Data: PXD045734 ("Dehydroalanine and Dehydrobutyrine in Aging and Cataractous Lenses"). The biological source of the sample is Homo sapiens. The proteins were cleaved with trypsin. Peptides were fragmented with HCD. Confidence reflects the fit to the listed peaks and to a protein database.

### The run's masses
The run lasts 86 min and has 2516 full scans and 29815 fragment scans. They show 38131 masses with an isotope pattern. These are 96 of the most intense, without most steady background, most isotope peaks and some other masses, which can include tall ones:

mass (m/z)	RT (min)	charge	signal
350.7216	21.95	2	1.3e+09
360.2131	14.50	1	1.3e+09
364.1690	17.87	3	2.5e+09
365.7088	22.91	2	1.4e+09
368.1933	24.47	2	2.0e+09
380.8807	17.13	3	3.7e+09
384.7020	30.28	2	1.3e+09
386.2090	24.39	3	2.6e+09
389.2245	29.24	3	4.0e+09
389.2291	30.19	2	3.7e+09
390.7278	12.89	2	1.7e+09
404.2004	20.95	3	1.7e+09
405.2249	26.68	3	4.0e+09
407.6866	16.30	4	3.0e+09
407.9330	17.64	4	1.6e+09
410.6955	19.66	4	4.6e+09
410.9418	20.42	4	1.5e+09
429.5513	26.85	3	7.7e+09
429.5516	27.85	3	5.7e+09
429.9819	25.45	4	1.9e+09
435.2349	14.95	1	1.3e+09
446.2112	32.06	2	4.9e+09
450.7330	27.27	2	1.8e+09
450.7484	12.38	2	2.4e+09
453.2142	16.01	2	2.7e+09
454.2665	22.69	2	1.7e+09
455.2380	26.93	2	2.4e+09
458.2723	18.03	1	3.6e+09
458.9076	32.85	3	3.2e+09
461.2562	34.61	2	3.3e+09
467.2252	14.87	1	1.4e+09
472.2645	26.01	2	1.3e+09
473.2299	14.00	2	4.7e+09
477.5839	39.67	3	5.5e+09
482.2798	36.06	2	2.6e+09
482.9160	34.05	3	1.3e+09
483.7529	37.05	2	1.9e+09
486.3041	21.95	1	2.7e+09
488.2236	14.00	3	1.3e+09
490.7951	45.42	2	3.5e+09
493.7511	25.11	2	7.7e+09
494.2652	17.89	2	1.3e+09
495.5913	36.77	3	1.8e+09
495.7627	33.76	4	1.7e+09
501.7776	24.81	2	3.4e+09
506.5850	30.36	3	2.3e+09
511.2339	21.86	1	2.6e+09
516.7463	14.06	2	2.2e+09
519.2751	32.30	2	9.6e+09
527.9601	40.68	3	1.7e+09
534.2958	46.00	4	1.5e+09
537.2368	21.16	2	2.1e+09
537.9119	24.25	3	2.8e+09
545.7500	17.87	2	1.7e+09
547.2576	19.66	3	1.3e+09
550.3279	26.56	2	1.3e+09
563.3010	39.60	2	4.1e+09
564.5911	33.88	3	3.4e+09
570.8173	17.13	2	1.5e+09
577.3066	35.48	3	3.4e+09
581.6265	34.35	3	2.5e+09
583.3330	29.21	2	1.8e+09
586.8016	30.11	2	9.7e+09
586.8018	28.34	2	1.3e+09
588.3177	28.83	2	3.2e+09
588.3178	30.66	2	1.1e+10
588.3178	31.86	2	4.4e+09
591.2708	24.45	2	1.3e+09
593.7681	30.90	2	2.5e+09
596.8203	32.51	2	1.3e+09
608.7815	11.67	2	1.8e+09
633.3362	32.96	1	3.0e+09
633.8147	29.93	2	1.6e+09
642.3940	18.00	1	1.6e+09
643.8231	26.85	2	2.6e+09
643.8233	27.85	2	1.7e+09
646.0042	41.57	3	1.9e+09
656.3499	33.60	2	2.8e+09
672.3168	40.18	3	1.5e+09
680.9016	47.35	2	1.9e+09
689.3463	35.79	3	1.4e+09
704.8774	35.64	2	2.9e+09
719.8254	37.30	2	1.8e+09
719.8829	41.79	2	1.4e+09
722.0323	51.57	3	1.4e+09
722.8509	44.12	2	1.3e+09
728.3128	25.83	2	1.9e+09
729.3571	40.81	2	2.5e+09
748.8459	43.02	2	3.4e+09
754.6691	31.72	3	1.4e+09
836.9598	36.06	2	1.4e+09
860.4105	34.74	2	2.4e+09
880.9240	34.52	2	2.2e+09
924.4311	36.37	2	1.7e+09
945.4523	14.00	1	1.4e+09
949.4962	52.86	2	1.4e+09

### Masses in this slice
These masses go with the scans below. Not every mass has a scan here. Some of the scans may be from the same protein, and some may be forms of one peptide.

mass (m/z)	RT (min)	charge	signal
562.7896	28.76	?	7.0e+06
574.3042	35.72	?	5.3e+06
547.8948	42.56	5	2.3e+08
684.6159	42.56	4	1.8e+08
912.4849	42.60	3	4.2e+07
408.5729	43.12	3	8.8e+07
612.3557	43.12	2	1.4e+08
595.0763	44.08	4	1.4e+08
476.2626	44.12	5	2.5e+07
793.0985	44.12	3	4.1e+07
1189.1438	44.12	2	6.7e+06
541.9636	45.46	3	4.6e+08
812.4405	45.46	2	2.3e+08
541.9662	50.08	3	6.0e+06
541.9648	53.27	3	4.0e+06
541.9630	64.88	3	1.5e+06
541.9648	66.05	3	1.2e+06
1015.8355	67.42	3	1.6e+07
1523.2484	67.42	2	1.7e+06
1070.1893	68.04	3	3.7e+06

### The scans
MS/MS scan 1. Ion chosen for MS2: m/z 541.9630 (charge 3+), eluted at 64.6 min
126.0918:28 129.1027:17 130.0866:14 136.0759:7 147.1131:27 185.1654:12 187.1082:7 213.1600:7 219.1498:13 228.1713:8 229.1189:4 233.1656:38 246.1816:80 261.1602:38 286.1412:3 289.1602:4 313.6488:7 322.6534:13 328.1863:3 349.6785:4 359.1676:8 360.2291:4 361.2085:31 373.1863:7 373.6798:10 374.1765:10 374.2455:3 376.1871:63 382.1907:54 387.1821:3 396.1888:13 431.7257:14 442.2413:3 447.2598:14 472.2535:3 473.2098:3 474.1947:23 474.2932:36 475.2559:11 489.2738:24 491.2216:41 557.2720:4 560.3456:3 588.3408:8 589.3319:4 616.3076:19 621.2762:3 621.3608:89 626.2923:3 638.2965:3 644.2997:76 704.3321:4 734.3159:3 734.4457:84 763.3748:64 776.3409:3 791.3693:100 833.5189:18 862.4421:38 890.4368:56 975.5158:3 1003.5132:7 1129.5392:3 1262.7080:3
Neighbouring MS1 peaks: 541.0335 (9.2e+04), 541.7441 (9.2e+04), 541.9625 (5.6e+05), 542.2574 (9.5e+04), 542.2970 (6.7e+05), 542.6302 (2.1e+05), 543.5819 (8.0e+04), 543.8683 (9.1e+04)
Best match: SDRDK[Acetyl]FVIFLDVK
ID confidence: 0.99
Could also be: none in contention
From: Alpha-crystallin A chain (CRYAA, P02489)
Assigned peaks: 791.3693 -> b6, 621.3608 -> y5, 734.4457 -> y6, 246.1816 -> y2, 644.2997 -> b5, 763.3748 -> a6, 376.1871 -> int FLD, 890.4368 -> b7, 261.1602 -> int IF, 862.4421 -> a7, 233.1656 -> int IF-CO, 474.2932 -> y4, 361.2085 -> y3, 126.0918 -> immonium K(ac)-NH3, 147.1131 -> y1, 489.2738 -> int IFLD, 474.1947 -> b4, 616.3076 -> a5, 833.5189 -> y7, 129.1027 -> y1-H2O, 130.0866 -> y1-NH3, 396.1888 -> b6++, 322.6534 -> b5++, 185.1654 -> int VI-CO, 475.2559 -> int FLDV, 228.1713 -> y2-H2O, 359.1676 -> b3, 213.1600 -> int VI, 1003.5132 -> b8, 313.6488 -> b5-H2O++, 557.2720 -> int DRDK[Acetyl], 229.1189 -> int LD, 360.2291 -> int FVI, 374.2455 -> int IFL, 328.1863 -> int LDV, 387.1821 -> b6-H2O++, 442.2413 -> int RDK[Acetyl], 626.2923 -> b5-H2O, 286.1412 -> int DK[Acetyl]

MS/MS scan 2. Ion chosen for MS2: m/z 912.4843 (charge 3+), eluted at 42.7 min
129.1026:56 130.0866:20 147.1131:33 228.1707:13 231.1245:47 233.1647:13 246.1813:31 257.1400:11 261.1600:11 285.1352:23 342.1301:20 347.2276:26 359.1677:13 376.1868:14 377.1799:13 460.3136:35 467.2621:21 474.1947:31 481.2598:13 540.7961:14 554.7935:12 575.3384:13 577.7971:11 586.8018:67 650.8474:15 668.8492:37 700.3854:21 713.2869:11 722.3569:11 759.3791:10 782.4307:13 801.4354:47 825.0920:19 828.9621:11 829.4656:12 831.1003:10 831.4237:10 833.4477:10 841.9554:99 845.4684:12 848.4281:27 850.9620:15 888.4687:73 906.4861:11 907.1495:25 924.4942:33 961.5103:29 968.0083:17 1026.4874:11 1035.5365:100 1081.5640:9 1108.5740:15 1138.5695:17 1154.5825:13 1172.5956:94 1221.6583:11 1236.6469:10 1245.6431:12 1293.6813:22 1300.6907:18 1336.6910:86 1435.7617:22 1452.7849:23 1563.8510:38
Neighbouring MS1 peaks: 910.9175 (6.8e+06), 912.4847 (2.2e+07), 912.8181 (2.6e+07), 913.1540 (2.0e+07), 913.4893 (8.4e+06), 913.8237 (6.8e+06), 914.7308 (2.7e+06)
Compared with scan 1, this peptide measures about 1111.56 Da heavier. Recurring here: scan 1's b3, b4, y1 and y2.
Best match: SDRDKFVIFLDVKHFSPEDLTVK
ID confidence: 0.99
Could also be: none in contention
From: Alpha-crystallin A chain (CRYAA, P02489)
Assigned peaks: 1035.5365 -> y9, 841.9554 -> b14-H2O++, 1172.5956 -> y10, 1336.6910 -> b11, 888.4687 -> y8, 586.8018 -> y10++, 129.1026 -> y1-H2O, 801.4354 -> y7, 1563.8510 -> b13, 668.8492 -> b11++, 460.3136 -> y4, 924.4942 -> b15++, 147.1131 -> y1, 246.1813 -> y2, 474.1947 -> b4, 961.5103 -> b8, 848.4281 -> b7, 347.2276 -> y3, 285.1352 -> int HF, 1435.7617 -> b12, 700.3854 -> y12++, 130.0866 -> y1-NH3, 342.1301 -> int PED, 1300.6907 -> y11, 1138.5695 -> b19++, 968.0083 -> b16++, 650.8474 -> y11++, 850.9620 -> b14++, 1108.5740 -> b9, 376.1868 -> int FLD, 481.2598 -> b8++, 575.3384 -> y5, 782.4307 -> b13++, 1154.5825 -> y10-H2O, 228.1707 -> y2-H2O, 233.1647 -> int IF-CO, 359.1677 -> b3, 554.7935 -> b9++, 1245.6431 -> b21++, 257.1400 -> int HF-CO, 261.1600 -> int IF, 1221.6583 -> b10, 906.4861 -> parent-H2O+++, 577.7971 -> y10-H2O++

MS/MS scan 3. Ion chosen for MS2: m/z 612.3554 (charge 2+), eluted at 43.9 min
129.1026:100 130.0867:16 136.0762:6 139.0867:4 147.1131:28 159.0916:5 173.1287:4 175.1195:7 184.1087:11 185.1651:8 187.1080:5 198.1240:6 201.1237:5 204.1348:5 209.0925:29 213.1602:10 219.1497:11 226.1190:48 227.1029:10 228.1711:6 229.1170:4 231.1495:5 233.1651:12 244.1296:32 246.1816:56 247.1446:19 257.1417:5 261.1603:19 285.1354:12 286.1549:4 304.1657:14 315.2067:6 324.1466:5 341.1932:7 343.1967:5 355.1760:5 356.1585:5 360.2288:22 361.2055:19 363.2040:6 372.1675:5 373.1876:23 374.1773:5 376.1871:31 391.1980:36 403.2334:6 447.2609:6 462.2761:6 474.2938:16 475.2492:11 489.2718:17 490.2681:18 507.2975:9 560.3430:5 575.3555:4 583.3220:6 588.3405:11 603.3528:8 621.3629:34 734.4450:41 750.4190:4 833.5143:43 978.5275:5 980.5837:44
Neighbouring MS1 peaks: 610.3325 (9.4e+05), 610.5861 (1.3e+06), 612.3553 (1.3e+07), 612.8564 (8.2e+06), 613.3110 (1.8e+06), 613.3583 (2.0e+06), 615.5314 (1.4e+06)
Compared with scan 1, this peptide measures about 400.17 Da lighter. Shared peaks include that scan's y1, y2, y3, y4, y5, y6 and y7. Moved by the same mass: scan 1's b5 to 244.1296 (b2 here), b6 to 391.1980 (b3 here), b7 to 490.2681 (b4 here), b8 to 603.3528 (b5 here).
Best match: DKFVIFLDVK
ID confidence: 0.99
Could also be: none in contention
From: Alpha-crystallin A chain (CRYAA, P02489)
Assigned peaks: 129.1026 -> y1-H2O, 246.1816 -> y2, 226.1190 -> b2-H2O, 980.5837 -> y8, 833.5143 -> y7, 734.4450 -> y6, 391.1980 -> b3, 621.3629 -> y5, 244.1296 -> b2, 376.1871 -> int FLD, 147.1131 -> y1, 373.1876 -> b3-H2O, 360.2288 -> int FVI, 361.2055 -> y3, 247.1446 -> int FV, 261.1603 -> int IF, 490.2681 -> b4, 489.2718 -> int IFLD, 474.2938 -> y4, 130.0867 -> y1-NH3, 233.1651 -> int IF-CO, 219.1497 -> int FV-CO, 213.1602 -> int VI, 227.1029 -> b2-NH3, 507.2975 -> int FVIF, 603.3528 -> b5, 185.1651 -> int VI-CO, 363.2040 -> a3, 228.1711 -> y2-H2O, 201.1237 -> int LD-CO, 343.1967 -> y3-H2O, 978.5275 -> b8, 229.1170 -> int LD, 575.3555 -> a5, 750.4190 -> b6

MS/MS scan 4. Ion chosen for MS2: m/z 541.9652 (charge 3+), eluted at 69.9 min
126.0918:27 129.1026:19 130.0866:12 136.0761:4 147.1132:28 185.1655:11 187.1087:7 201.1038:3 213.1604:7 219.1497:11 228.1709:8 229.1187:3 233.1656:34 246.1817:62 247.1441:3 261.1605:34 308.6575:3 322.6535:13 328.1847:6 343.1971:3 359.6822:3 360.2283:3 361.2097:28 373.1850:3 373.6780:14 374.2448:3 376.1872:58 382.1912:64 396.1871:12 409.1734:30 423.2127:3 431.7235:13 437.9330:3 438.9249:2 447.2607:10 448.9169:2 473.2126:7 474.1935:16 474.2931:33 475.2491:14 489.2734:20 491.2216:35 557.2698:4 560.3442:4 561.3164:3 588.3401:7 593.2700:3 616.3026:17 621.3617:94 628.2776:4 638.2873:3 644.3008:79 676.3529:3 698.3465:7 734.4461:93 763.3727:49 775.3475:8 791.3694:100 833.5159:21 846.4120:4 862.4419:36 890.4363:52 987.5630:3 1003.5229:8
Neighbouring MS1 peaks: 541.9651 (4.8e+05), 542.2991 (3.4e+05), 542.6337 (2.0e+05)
The same precursor as scan 1, but 5 min later. Shared peaks include scan 1's b8, y1, y2, y3, y4, y5, y6 and y7.
Best match: SDRDK[Acetyl]FVIFLDVK
ID confidence: 0.99
Could also be: none in contention
From: Alpha-crystallin A chain (CRYAA, P02489)
Assigned peaks: 791.3694 -> b6, 621.3617 -> y5, 734.4461 -> y6, 644.3008 -> b5, 246.1817 -> y2, 376.1872 -> int FLD, 890.4363 -> b7, 763.3727 -> a6, 862.4419 -> a7, 233.1656 -> int IF-CO, 261.1605 -> int IF, 474.2931 -> y4, 147.1132 -> y1, 361.2097 -> y3, 126.0918 -> immonium K(ac)-NH3, 833.5159 -> y7, 489.2734 -> int IFLD, 129.1026 -> y1-H2O, 616.3026 -> a5, 474.1935 -> b4, 322.6535 -> b5++, 396.1871 -> b6++, 130.0866 -> y1-NH3, 185.1655 -> int VI-CO, 219.1497 -> int FV-CO, 1003.5229 -> b8, 228.1709 -> y2-H2O, 213.1604 -> int VI, 328.1847 -> int LDV, 557.2698 -> int DRDK[Acetyl], 247.1441 -> int FV, 343.1971 -> y3-H2O, 360.2283 -> int FVI, 229.1187 -> int LD, 374.2448 -> int IFL

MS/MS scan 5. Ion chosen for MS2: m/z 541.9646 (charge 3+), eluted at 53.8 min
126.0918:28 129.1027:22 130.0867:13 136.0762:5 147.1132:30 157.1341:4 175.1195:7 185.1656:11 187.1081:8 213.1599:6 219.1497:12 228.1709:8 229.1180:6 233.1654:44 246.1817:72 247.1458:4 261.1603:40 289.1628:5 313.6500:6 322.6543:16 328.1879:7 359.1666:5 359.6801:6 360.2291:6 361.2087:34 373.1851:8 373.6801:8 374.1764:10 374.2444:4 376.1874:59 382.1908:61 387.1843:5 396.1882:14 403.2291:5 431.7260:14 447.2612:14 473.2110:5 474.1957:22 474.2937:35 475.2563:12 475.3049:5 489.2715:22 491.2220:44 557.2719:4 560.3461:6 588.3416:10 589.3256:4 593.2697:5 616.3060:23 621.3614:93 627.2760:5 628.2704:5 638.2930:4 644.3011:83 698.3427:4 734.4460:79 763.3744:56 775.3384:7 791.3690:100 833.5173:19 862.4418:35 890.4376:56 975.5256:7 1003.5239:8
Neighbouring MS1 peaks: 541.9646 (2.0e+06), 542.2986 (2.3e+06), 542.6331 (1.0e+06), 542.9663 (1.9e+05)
The same precursor as scan 4, but 16 min earlier. Shared peaks include scan 4's b8, y1, y2, y3, y4, y5, y6 and y7.
Best match: SDRDK[Acetyl]FVIFLDVK
ID confidence: 0.99
Could also be: none in contention
From: Alpha-crystallin A chain (CRYAA, P02489)
Assigned peaks: 791.3690 -> b6, 621.3614 -> y5, 644.3011 -> b5, 734.4460 -> y6, 246.1817 -> y2, 376.1874 -> int FLD, 763.3744 -> a6, 890.4376 -> b7, 233.1654 -> int IF-CO, 261.1603 -> int IF, 862.4418 -> a7, 474.2937 -> y4, 361.2087 -> y3, 147.1132 -> y1, 126.0918 -> immonium K(ac)-NH3, 616.3060 -> a5, 474.1957 -> b4, 489.2715 -> int IFLD, 129.1027 -> y1-H2O, 833.5173 -> y7, 322.6543 -> b5++, 396.1882 -> b6++, 130.0867 -> y1-NH3, 475.2563 -> int FLDV, 219.1497 -> int FV-CO, 185.1656 -> int VI-CO, 1003.5239 -> b8, 228.1709 -> y2-H2O, 328.1879 -> int LDV, 975.5256 -> a8, 213.1599 -> int VI, 229.1180 -> int LD, 313.6500 -> b5-H2O++, 360.2291 -> int FVI, 387.1843 -> b6-H2O++, 359.1666 -> b3, 627.2760 -> b5-NH3, 557.2719 -> int DRDK[Acetyl], 374.2444 -> int IFL, 247.1458 -> int FV

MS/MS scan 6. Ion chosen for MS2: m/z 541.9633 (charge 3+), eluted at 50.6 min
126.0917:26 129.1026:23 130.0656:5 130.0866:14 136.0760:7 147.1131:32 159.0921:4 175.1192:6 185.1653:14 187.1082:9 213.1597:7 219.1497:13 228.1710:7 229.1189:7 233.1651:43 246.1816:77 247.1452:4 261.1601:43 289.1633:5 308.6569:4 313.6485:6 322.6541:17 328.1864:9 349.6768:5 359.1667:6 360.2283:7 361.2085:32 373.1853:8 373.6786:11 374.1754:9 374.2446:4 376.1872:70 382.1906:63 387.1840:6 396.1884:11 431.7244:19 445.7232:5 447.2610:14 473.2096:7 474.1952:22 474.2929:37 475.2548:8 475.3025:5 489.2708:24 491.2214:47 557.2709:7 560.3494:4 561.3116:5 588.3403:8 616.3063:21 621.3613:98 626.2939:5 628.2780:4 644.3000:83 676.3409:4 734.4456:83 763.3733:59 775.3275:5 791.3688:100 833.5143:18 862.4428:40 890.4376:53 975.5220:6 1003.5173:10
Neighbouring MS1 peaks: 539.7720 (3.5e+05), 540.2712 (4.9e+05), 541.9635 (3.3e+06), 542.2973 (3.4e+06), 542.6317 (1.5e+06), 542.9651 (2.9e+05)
The same precursor as scan 1, but 14 min earlier. Shared peaks include that scan's b8, y1, y2, y3, y4, y5, y6 and y7.
Best match: SDRDK[Acetyl]FVIFLDVK
ID confidence: 0.99
Could also be: none in contention
From: Alpha-crystallin A chain (CRYAA, P02489)
Assigned peaks: 791.3688 -> b6, 621.3613 -> y5, 734.4456 -> y6, 644.3000 -> b5, 246.1816 -> y2, 376.1872 -> int FLD, 763.3733 -> a6, 890.4376 -> b7, 233.1651 -> int IF-CO, 261.1601 -> int IF, 862.4428 -> a7, 474.2929 -> y4, 147.1131 -> y1, 361.2085 -> y3, 126.0917 -> immonium K(ac)-NH3, 489.2708 -> int IFLD, 129.1026 -> y1-H2O, 474.1952 -> b4, 616.3063 -> a5, 833.5143 -> y7, 322.6541 -> b5++, 130.0866 -> y1-NH3, 185.1653 -> int VI-CO, 219.1497 -> int FV-CO, 396.1884 -> b6++, 1003.5173 -> b8, 328.1864 -> int LDV, 475.2548 -> int FLDV, 229.1189 -> int LD, 213.1597 -> int VI, 360.2283 -> int FVI, 557.2709 -> int DRDK[Acetyl], 228.1710 -> y2-H2O, 313.6485 -> b5-H2O++, 387.1840 -> b6-H2O++, 975.5220 -> a8, 359.1667 -> b3, 445.7232 -> b7++, 626.2939 -> b5-H2O, 247.1452 -> int FV, 374.2446 -> int IFL

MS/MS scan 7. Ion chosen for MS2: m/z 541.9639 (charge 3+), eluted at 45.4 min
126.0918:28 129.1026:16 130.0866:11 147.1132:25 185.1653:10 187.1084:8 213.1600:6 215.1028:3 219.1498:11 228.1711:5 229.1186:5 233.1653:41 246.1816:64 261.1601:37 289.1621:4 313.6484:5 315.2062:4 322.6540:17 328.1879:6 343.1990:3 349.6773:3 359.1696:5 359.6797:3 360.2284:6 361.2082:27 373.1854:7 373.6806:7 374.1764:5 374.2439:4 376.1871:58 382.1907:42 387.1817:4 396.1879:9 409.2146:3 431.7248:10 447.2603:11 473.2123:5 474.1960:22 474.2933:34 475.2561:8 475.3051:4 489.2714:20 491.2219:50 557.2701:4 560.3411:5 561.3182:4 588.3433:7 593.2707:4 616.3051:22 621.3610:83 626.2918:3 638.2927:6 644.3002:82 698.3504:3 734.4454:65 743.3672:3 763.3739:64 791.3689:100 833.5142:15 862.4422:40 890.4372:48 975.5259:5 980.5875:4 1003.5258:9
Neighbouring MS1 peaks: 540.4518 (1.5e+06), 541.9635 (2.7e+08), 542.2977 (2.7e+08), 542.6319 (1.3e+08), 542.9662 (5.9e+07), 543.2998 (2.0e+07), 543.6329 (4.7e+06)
Same precursor as scan 6, but 5 min earlier. The peaks in common include scan 6's b8, y1, y2, y3, y4, y5, y6 and y7.
Best match: SDRDK[Acetyl]FVIFLDVK
ID confidence: 0.99
Could also be: none in contention
From: Alpha-crystallin A chain (CRYAA, P02489)
Assigned peaks: 791.3689 -> b6, 621.3610 -> y5, 644.3002 -> b5, 734.4454 -> y6, 763.3739 -> a6, 246.1816 -> y2, 376.1871 -> int FLD, 890.4372 -> b7, 233.1653 -> int IF-CO, 862.4422 -> a7, 261.1601 -> int IF, 474.2933 -> y4, 126.0918 -> immonium K(ac)-NH3, 361.2082 -> y3, 147.1132 -> y1, 474.1960 -> b4, 616.3051 -> a5, 489.2714 -> int IFLD, 322.6540 -> b5++, 129.1026 -> y1-H2O, 833.5142 -> y7, 130.0866 -> y1-NH3, 185.1653 -> int VI-CO, 1003.5258 -> b8, 396.1879 -> b6++, 475.2561 -> int FLDV, 187.1084 -> int DV-CO, 328.1879 -> int LDV, 213.1600 -> int VI, 360.2284 -> int FVI, 975.5259 -> a8, 313.6484 -> b5-H2O++, 228.1711 -> y2-H2O, 229.1186 -> int LD, 359.1696 -> b3, 557.2701 -> int DRDK[Acetyl], 980.5875 -> y8, 387.1817 -> b6-H2O++, 374.2439 -> int IFL, 343.1990 -> y3-H2O, 626.2918 -> b5-H2O, 215.1028 -> int DV

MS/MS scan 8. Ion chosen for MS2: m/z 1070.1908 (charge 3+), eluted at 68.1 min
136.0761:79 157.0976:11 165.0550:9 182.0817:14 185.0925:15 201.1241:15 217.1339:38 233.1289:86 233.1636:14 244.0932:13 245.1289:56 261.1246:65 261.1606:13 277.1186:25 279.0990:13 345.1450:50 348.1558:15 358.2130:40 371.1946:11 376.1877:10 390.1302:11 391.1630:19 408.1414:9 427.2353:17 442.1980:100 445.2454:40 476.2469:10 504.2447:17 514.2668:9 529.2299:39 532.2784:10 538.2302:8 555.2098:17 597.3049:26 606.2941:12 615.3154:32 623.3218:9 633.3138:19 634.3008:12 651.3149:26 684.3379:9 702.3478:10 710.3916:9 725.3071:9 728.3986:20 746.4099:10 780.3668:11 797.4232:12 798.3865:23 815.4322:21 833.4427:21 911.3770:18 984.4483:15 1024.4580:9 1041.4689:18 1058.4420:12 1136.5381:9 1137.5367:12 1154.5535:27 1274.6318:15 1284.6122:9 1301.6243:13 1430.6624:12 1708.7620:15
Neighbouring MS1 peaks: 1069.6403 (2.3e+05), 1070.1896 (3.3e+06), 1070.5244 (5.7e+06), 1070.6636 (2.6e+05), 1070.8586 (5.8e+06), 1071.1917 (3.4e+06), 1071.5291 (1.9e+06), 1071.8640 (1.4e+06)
Best match: LFDQFFGEGLFEYDLLPFLSSTISPYY
ID confidence: 0.99
Could also be: none in contention
From: Alpha-crystallin A chain (CRYAA, P02489)
Assigned peaks: 442.1980 -> y3, 233.1289 -> int PY-CO, 136.0761 -> immonium Y, 261.1246 -> int PY, 245.1289 -> int PF, 345.1450 -> y2, 358.2130 -> int LPF, 445.2454 -> int PFLS, 529.2299 -> y4, 217.1339 -> int PF-CO, 1154.5535 -> b10, 651.3149 -> b5, 277.1186 -> int FE, 798.3865 -> b6, 391.1630 -> int FDQ, 1041.4689 -> b9, 504.2447 -> b4, 555.2098 -> int FEYD, 1274.6318 -> y11, 201.1241 -> int LS, 1708.7620 -> b14, 348.1558 -> int SPY, 984.4483 -> b8, 185.0925 -> int SP, 233.1636 -> a2, 182.0817 -> y1, 261.1606 -> b2, 244.0932 -> int DQ, 1301.6243 -> b11, 279.0990 -> int YD, 1430.6624 -> b12, 1137.5367 -> b10-NH3, 157.0976 -> int SP-CO, 390.1302 -> int EYD-H2O, 780.3668 -> b6-H2O, 376.1877 -> b3, 532.2784 -> int PFLSS, 1136.5381 -> b10-H2O, 623.3218 -> a5, 408.1414 -> int EYD, 538.2302 -> int FDQF

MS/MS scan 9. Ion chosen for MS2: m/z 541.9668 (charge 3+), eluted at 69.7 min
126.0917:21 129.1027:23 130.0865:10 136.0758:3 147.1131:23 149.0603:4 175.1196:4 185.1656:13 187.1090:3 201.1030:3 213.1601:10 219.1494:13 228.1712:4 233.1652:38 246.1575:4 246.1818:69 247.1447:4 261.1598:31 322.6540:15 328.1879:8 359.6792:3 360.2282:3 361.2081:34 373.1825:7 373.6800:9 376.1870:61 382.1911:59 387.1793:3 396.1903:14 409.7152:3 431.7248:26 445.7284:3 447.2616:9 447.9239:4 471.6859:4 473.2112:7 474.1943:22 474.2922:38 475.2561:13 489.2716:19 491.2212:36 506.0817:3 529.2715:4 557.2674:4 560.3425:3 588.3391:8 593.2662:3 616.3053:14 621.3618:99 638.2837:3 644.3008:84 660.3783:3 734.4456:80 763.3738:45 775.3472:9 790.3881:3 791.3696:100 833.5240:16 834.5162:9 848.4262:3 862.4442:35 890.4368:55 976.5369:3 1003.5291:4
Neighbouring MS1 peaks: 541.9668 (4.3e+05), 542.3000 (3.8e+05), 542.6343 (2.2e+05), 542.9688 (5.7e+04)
The same precursor as scan 4 and at about the same time. The peaks in common include scan 4's b7, b8, y1, y2, y3, y4, y5 and y6.
Best match: SDRDK[Acetyl]FVIFLDVK
ID confidence: 0.90
Could also be: none in contention
From: Alpha-crystallin A chain (CRYAA, P02489)
Assigned peaks: 791.3696 -> b6, 621.3618 -> y5, 644.3008 -> b5, 734.4456 -> y6, 246.1818 -> y2, 376.1870 -> int FLD, 890.4368 -> b7, 763.3738 -> a6, 474.2922 -> y4, 233.1652 -> int IF-CO, 862.4442 -> a7, 361.2081 -> y3, 261.1598 -> int IF, 129.1027 -> y1-H2O, 147.1131 -> y1, 474.1943 -> b4, 126.0917 -> immonium K(ac)-NH3, 489.2716 -> int IFLD, 322.6540 -> b5++, 616.3053 -> a5, 396.1903 -> b6++, 475.2561 -> int FLDV, 219.1494 -> int FV-CO, 185.1656 -> int VI-CO, 213.1601 -> int VI, 130.0865 -> y1-NH3, 328.1879 -> int LDV, 1003.5291 -> b8, 247.1447 -> int FV, 228.1712 -> y2-H2O, 557.2674 -> int DRDK[Acetyl], 360.2282 -> int FVI, 445.7284 -> b7++, 387.1793 -> b6-H2O++

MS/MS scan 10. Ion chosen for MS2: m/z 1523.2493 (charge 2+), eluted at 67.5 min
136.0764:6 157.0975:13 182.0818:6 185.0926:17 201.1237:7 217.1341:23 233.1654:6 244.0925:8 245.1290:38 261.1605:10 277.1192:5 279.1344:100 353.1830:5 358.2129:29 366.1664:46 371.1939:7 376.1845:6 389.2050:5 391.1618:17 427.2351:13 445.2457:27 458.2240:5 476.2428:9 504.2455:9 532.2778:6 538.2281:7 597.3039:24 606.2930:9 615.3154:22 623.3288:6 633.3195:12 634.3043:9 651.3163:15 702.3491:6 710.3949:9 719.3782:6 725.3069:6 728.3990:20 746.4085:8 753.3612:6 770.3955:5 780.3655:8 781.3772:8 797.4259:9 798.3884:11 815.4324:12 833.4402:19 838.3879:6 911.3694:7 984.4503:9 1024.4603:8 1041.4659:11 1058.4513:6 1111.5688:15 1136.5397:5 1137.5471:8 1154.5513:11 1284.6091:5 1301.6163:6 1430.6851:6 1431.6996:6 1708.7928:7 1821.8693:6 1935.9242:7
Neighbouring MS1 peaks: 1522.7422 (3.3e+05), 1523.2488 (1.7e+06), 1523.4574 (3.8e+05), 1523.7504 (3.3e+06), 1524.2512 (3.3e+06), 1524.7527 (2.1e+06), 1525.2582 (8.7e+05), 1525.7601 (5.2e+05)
Compared with scan 8, this peptide measures about 163.07 Da lighter. Shared peaks include that scan's b5, b6, b8, b9, b10, b11, b12 and y1. Moved by the same mass: scan 8's y3 to 279.1344 (y2 here), y4 to 366.1664 (y3 here), y11 to 1111.5688 (y10 here).
Best match: LFDQFFGEGLFEYDLLPFLSSTISPY
ID confidence: 0.99
Could also be: none in contention
From: Alpha-crystallin A chain (CRYAA, P02489)
Assigned peaks: 279.1344 -> y2, 366.1664 -> y3, 245.1290 -> int PF, 358.2129 -> int LPF, 445.2457 -> int PFLS, 217.1341 -> int PF-CO, 185.0926 -> int SP, 391.1618 -> int FDQ, 1111.5688 -> y10, 651.3163 -> b5, 157.0975 -> int SP-CO, 798.3884 -> b6, 1041.4659 -> b9, 1154.5513 -> b10, 261.1605 -> b2, 504.2455 -> b4, 984.4503 -> b8, 244.0925 -> int DQ, 780.3655 -> b6-H2O, 538.2281 -> int FDQF, 201.1237 -> int LS, 136.0764 -> immonium Y, 1431.6996 -> b12 M+1, 1301.6163 -> b11, 532.2778 -> int PFLSS, 233.1654 -> a2, 1430.6851 -> b12, 182.0818 -> y1, 838.3879 -> b7-NH3, 376.1845 -> b3, 389.2050 -> int LSST, 1136.5397 -> b10-H2O, 1284.6091 -> b11-NH3, 277.1192 -> int FE

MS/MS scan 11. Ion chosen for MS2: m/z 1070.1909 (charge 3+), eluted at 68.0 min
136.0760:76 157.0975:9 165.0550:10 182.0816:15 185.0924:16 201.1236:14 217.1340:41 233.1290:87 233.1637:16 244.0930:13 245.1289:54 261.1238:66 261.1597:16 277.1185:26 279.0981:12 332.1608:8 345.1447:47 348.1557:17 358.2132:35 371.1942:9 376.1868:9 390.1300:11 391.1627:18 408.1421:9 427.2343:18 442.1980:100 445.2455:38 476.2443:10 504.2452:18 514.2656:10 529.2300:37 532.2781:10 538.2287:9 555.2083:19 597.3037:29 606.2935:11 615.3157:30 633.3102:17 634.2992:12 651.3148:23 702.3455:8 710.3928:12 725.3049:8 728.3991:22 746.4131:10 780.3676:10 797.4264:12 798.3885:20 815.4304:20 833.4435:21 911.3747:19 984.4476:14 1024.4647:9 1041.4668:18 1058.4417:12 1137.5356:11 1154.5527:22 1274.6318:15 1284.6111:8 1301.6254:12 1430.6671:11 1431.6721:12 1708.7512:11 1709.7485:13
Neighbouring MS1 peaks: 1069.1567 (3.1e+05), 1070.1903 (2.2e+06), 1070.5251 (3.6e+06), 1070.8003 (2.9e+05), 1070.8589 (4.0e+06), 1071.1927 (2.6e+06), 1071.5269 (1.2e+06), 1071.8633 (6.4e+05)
The same precursor as scan 8 and at about the same time. The peaks in common include scan 8's b11, b12, b14, y1, y2, y3, y4 and y11.
Best match: LFDQFFGEGLFEYDLLPFLSSTISPYY
ID confidence: 0.99
Could also be: none in contention
From: Alpha-crystallin A chain (CRYAA, P02489)
Assigned peaks: 442.1980 -> y3, 136.0760 -> immonium Y, 345.1447 -> y2, 445.2455 -> int PFLS, 529.2300 -> y4, 358.2132 -> int LPF, 651.3148 -> b5, 1154.5527 -> b10, 798.3885 -> b6, 555.2083 -> int FEYD, 391.1627 -> int FDQ, 1041.4668 -> b9, 504.2452 -> b4, 633.3102 -> b5-H2O, 348.1557 -> int SPY, 261.1597 -> b2, 233.1637 -> a2, 182.0816 -> y1, 1274.6318 -> y11, 984.4476 -> b8, 1709.7485 -> b14 M+1, 244.0930 -> int GEG, 1301.6254 -> b11, 1431.6721 -> b12 M+1, 1708.7512 -> b14, 390.1300 -> int EYD-H2O, 1430.6671 -> b12, 1137.5356 -> b10-NH3, 532.2781 -> int PFLSS, 780.3676 -> b6-H2O, 538.2287 -> int FDQF, 376.1868 -> b3, 408.1421 -> int EYD

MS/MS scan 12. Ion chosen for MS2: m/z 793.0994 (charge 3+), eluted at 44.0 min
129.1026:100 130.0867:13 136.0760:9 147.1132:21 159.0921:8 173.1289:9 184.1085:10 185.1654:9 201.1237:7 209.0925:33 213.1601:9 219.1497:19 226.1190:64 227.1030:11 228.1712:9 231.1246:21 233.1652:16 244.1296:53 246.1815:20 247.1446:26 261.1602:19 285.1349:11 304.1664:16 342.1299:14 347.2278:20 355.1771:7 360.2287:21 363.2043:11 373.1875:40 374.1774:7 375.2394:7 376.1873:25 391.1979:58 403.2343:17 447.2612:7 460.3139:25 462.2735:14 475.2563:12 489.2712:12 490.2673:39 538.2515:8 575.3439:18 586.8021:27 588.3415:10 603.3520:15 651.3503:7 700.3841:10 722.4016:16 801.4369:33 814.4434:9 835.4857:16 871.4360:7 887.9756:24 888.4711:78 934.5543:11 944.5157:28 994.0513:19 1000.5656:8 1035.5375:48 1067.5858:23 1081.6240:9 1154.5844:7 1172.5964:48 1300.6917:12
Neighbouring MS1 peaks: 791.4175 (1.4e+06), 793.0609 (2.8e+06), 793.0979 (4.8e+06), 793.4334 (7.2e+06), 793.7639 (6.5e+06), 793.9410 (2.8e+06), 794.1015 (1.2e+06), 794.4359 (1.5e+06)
Relative to scan 2, the neutral mass is about 358.15 Da lighter. The peaks in common include scan 2's y5, y7, y8, y9, y10, y10++, y11 and y12++. Moved by the same mass: that scan's b7 to 490.2673 (b4 here), b8 to 603.3520 (b5 here).
Best match: DKFVIFLDVKHFSPEDLTVK
ID confidence: 0.99
Could also be: none in contention
From: Alpha-crystallin A chain (CRYAA, P02489)
Assigned peaks: 129.1026 -> y1-H2O, 888.4711 -> y8, 226.1190 -> b2-H2O, 391.1979 -> b3, 244.1296 -> b2, 1035.5375 -> y9, 1172.5964 -> y10, 373.1875 -> b3-H2O, 490.2673 -> b4, 801.4369 -> y7, 944.5157 -> y16++, 586.8021 -> y10++, 247.1446 -> int FV, 376.1873 -> int FLD, 460.3139 -> y4, 887.9756 -> y15++, 1067.5858 -> y18++, 147.1132 -> y1, 360.2287 -> int FVI, 246.1815 -> y2, 347.2278 -> y3, 261.1602 -> int IF, 994.0513 -> y17++, 219.1497 -> int FV-CO, 575.3439 -> y5, 233.1652 -> int IF-CO, 603.3520 -> b5, 342.1299 -> int PED, 462.2735 -> a4, 130.0867 -> y1-NH3, 489.2712 -> int IFLD, 475.2563 -> int FLDV, 1300.6917 -> y11, 227.1030 -> b2-NH3, 363.2043 -> a3, 285.1349 -> int HF, 700.3841 -> y12++, 213.1601 -> int VI, 185.1654 -> int VI-CO, 814.4434 -> y14++, 228.1712 -> y2-H2O, 173.1289 -> int TV-CO, 1154.5844 -> y10-H2O, 375.2394 -> int KFV, 201.1237 -> int TV, 871.4360 -> y8-NH3

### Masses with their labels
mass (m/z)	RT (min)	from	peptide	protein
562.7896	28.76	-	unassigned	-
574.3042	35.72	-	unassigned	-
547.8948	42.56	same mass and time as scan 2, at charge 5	SDRDKFVIFLDVKHFSPEDLTVK	CRYAA
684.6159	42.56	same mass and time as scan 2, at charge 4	SDRDKFVIFLDVKHFSPEDLTVK	CRYAA
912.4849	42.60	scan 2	SDRDKFVIFLDVKHFSPEDLTVK	CRYAA
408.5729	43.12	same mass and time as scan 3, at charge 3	DKFVIFLDVK	CRYAA
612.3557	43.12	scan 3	DKFVIFLDVK	CRYAA
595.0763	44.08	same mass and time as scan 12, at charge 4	DKFVIFLDVKHFSPEDLTVK	CRYAA
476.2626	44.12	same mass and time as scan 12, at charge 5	DKFVIFLDVKHFSPEDLTVK	CRYAA
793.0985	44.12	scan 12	DKFVIFLDVKHFSPEDLTVK	CRYAA
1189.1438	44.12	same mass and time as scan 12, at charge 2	DKFVIFLDVKHFSPEDLTVK	CRYAA
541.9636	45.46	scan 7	SDRDK[Acetyl]FVIFLDVK	CRYAA
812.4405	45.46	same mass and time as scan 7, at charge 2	SDRDK[Acetyl]FVIFLDVK	CRYAA
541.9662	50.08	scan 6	SDRDK[Acetyl]FVIFLDVK	CRYAA
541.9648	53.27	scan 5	SDRDK[Acetyl]FVIFLDVK	CRYAA
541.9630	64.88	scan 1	SDRDK[Acetyl]FVIFLDVK	CRYAA
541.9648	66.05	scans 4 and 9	SDRDK[Acetyl]FVIFLDVK	CRYAA
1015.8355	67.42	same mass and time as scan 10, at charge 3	LFDQFFGEGLFEYDLLPFLSSTISPY	CRYAA
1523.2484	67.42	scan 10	LFDQFFGEGLFEYDLLPFLSSTISPY	CRYAA
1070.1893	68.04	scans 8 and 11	LFDQFFGEGLFEYDLLPFLSSTISPYY	CRYAA

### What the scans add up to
- Scans 1, 2, 3, 4, 5, 6, 7, 8, 9, 10, 11 and 12: 6 peptides of Alpha-crystallin A chain (CRYAA, P02489). These scans cover residues 22-48 and 66-88 of its 173 residues.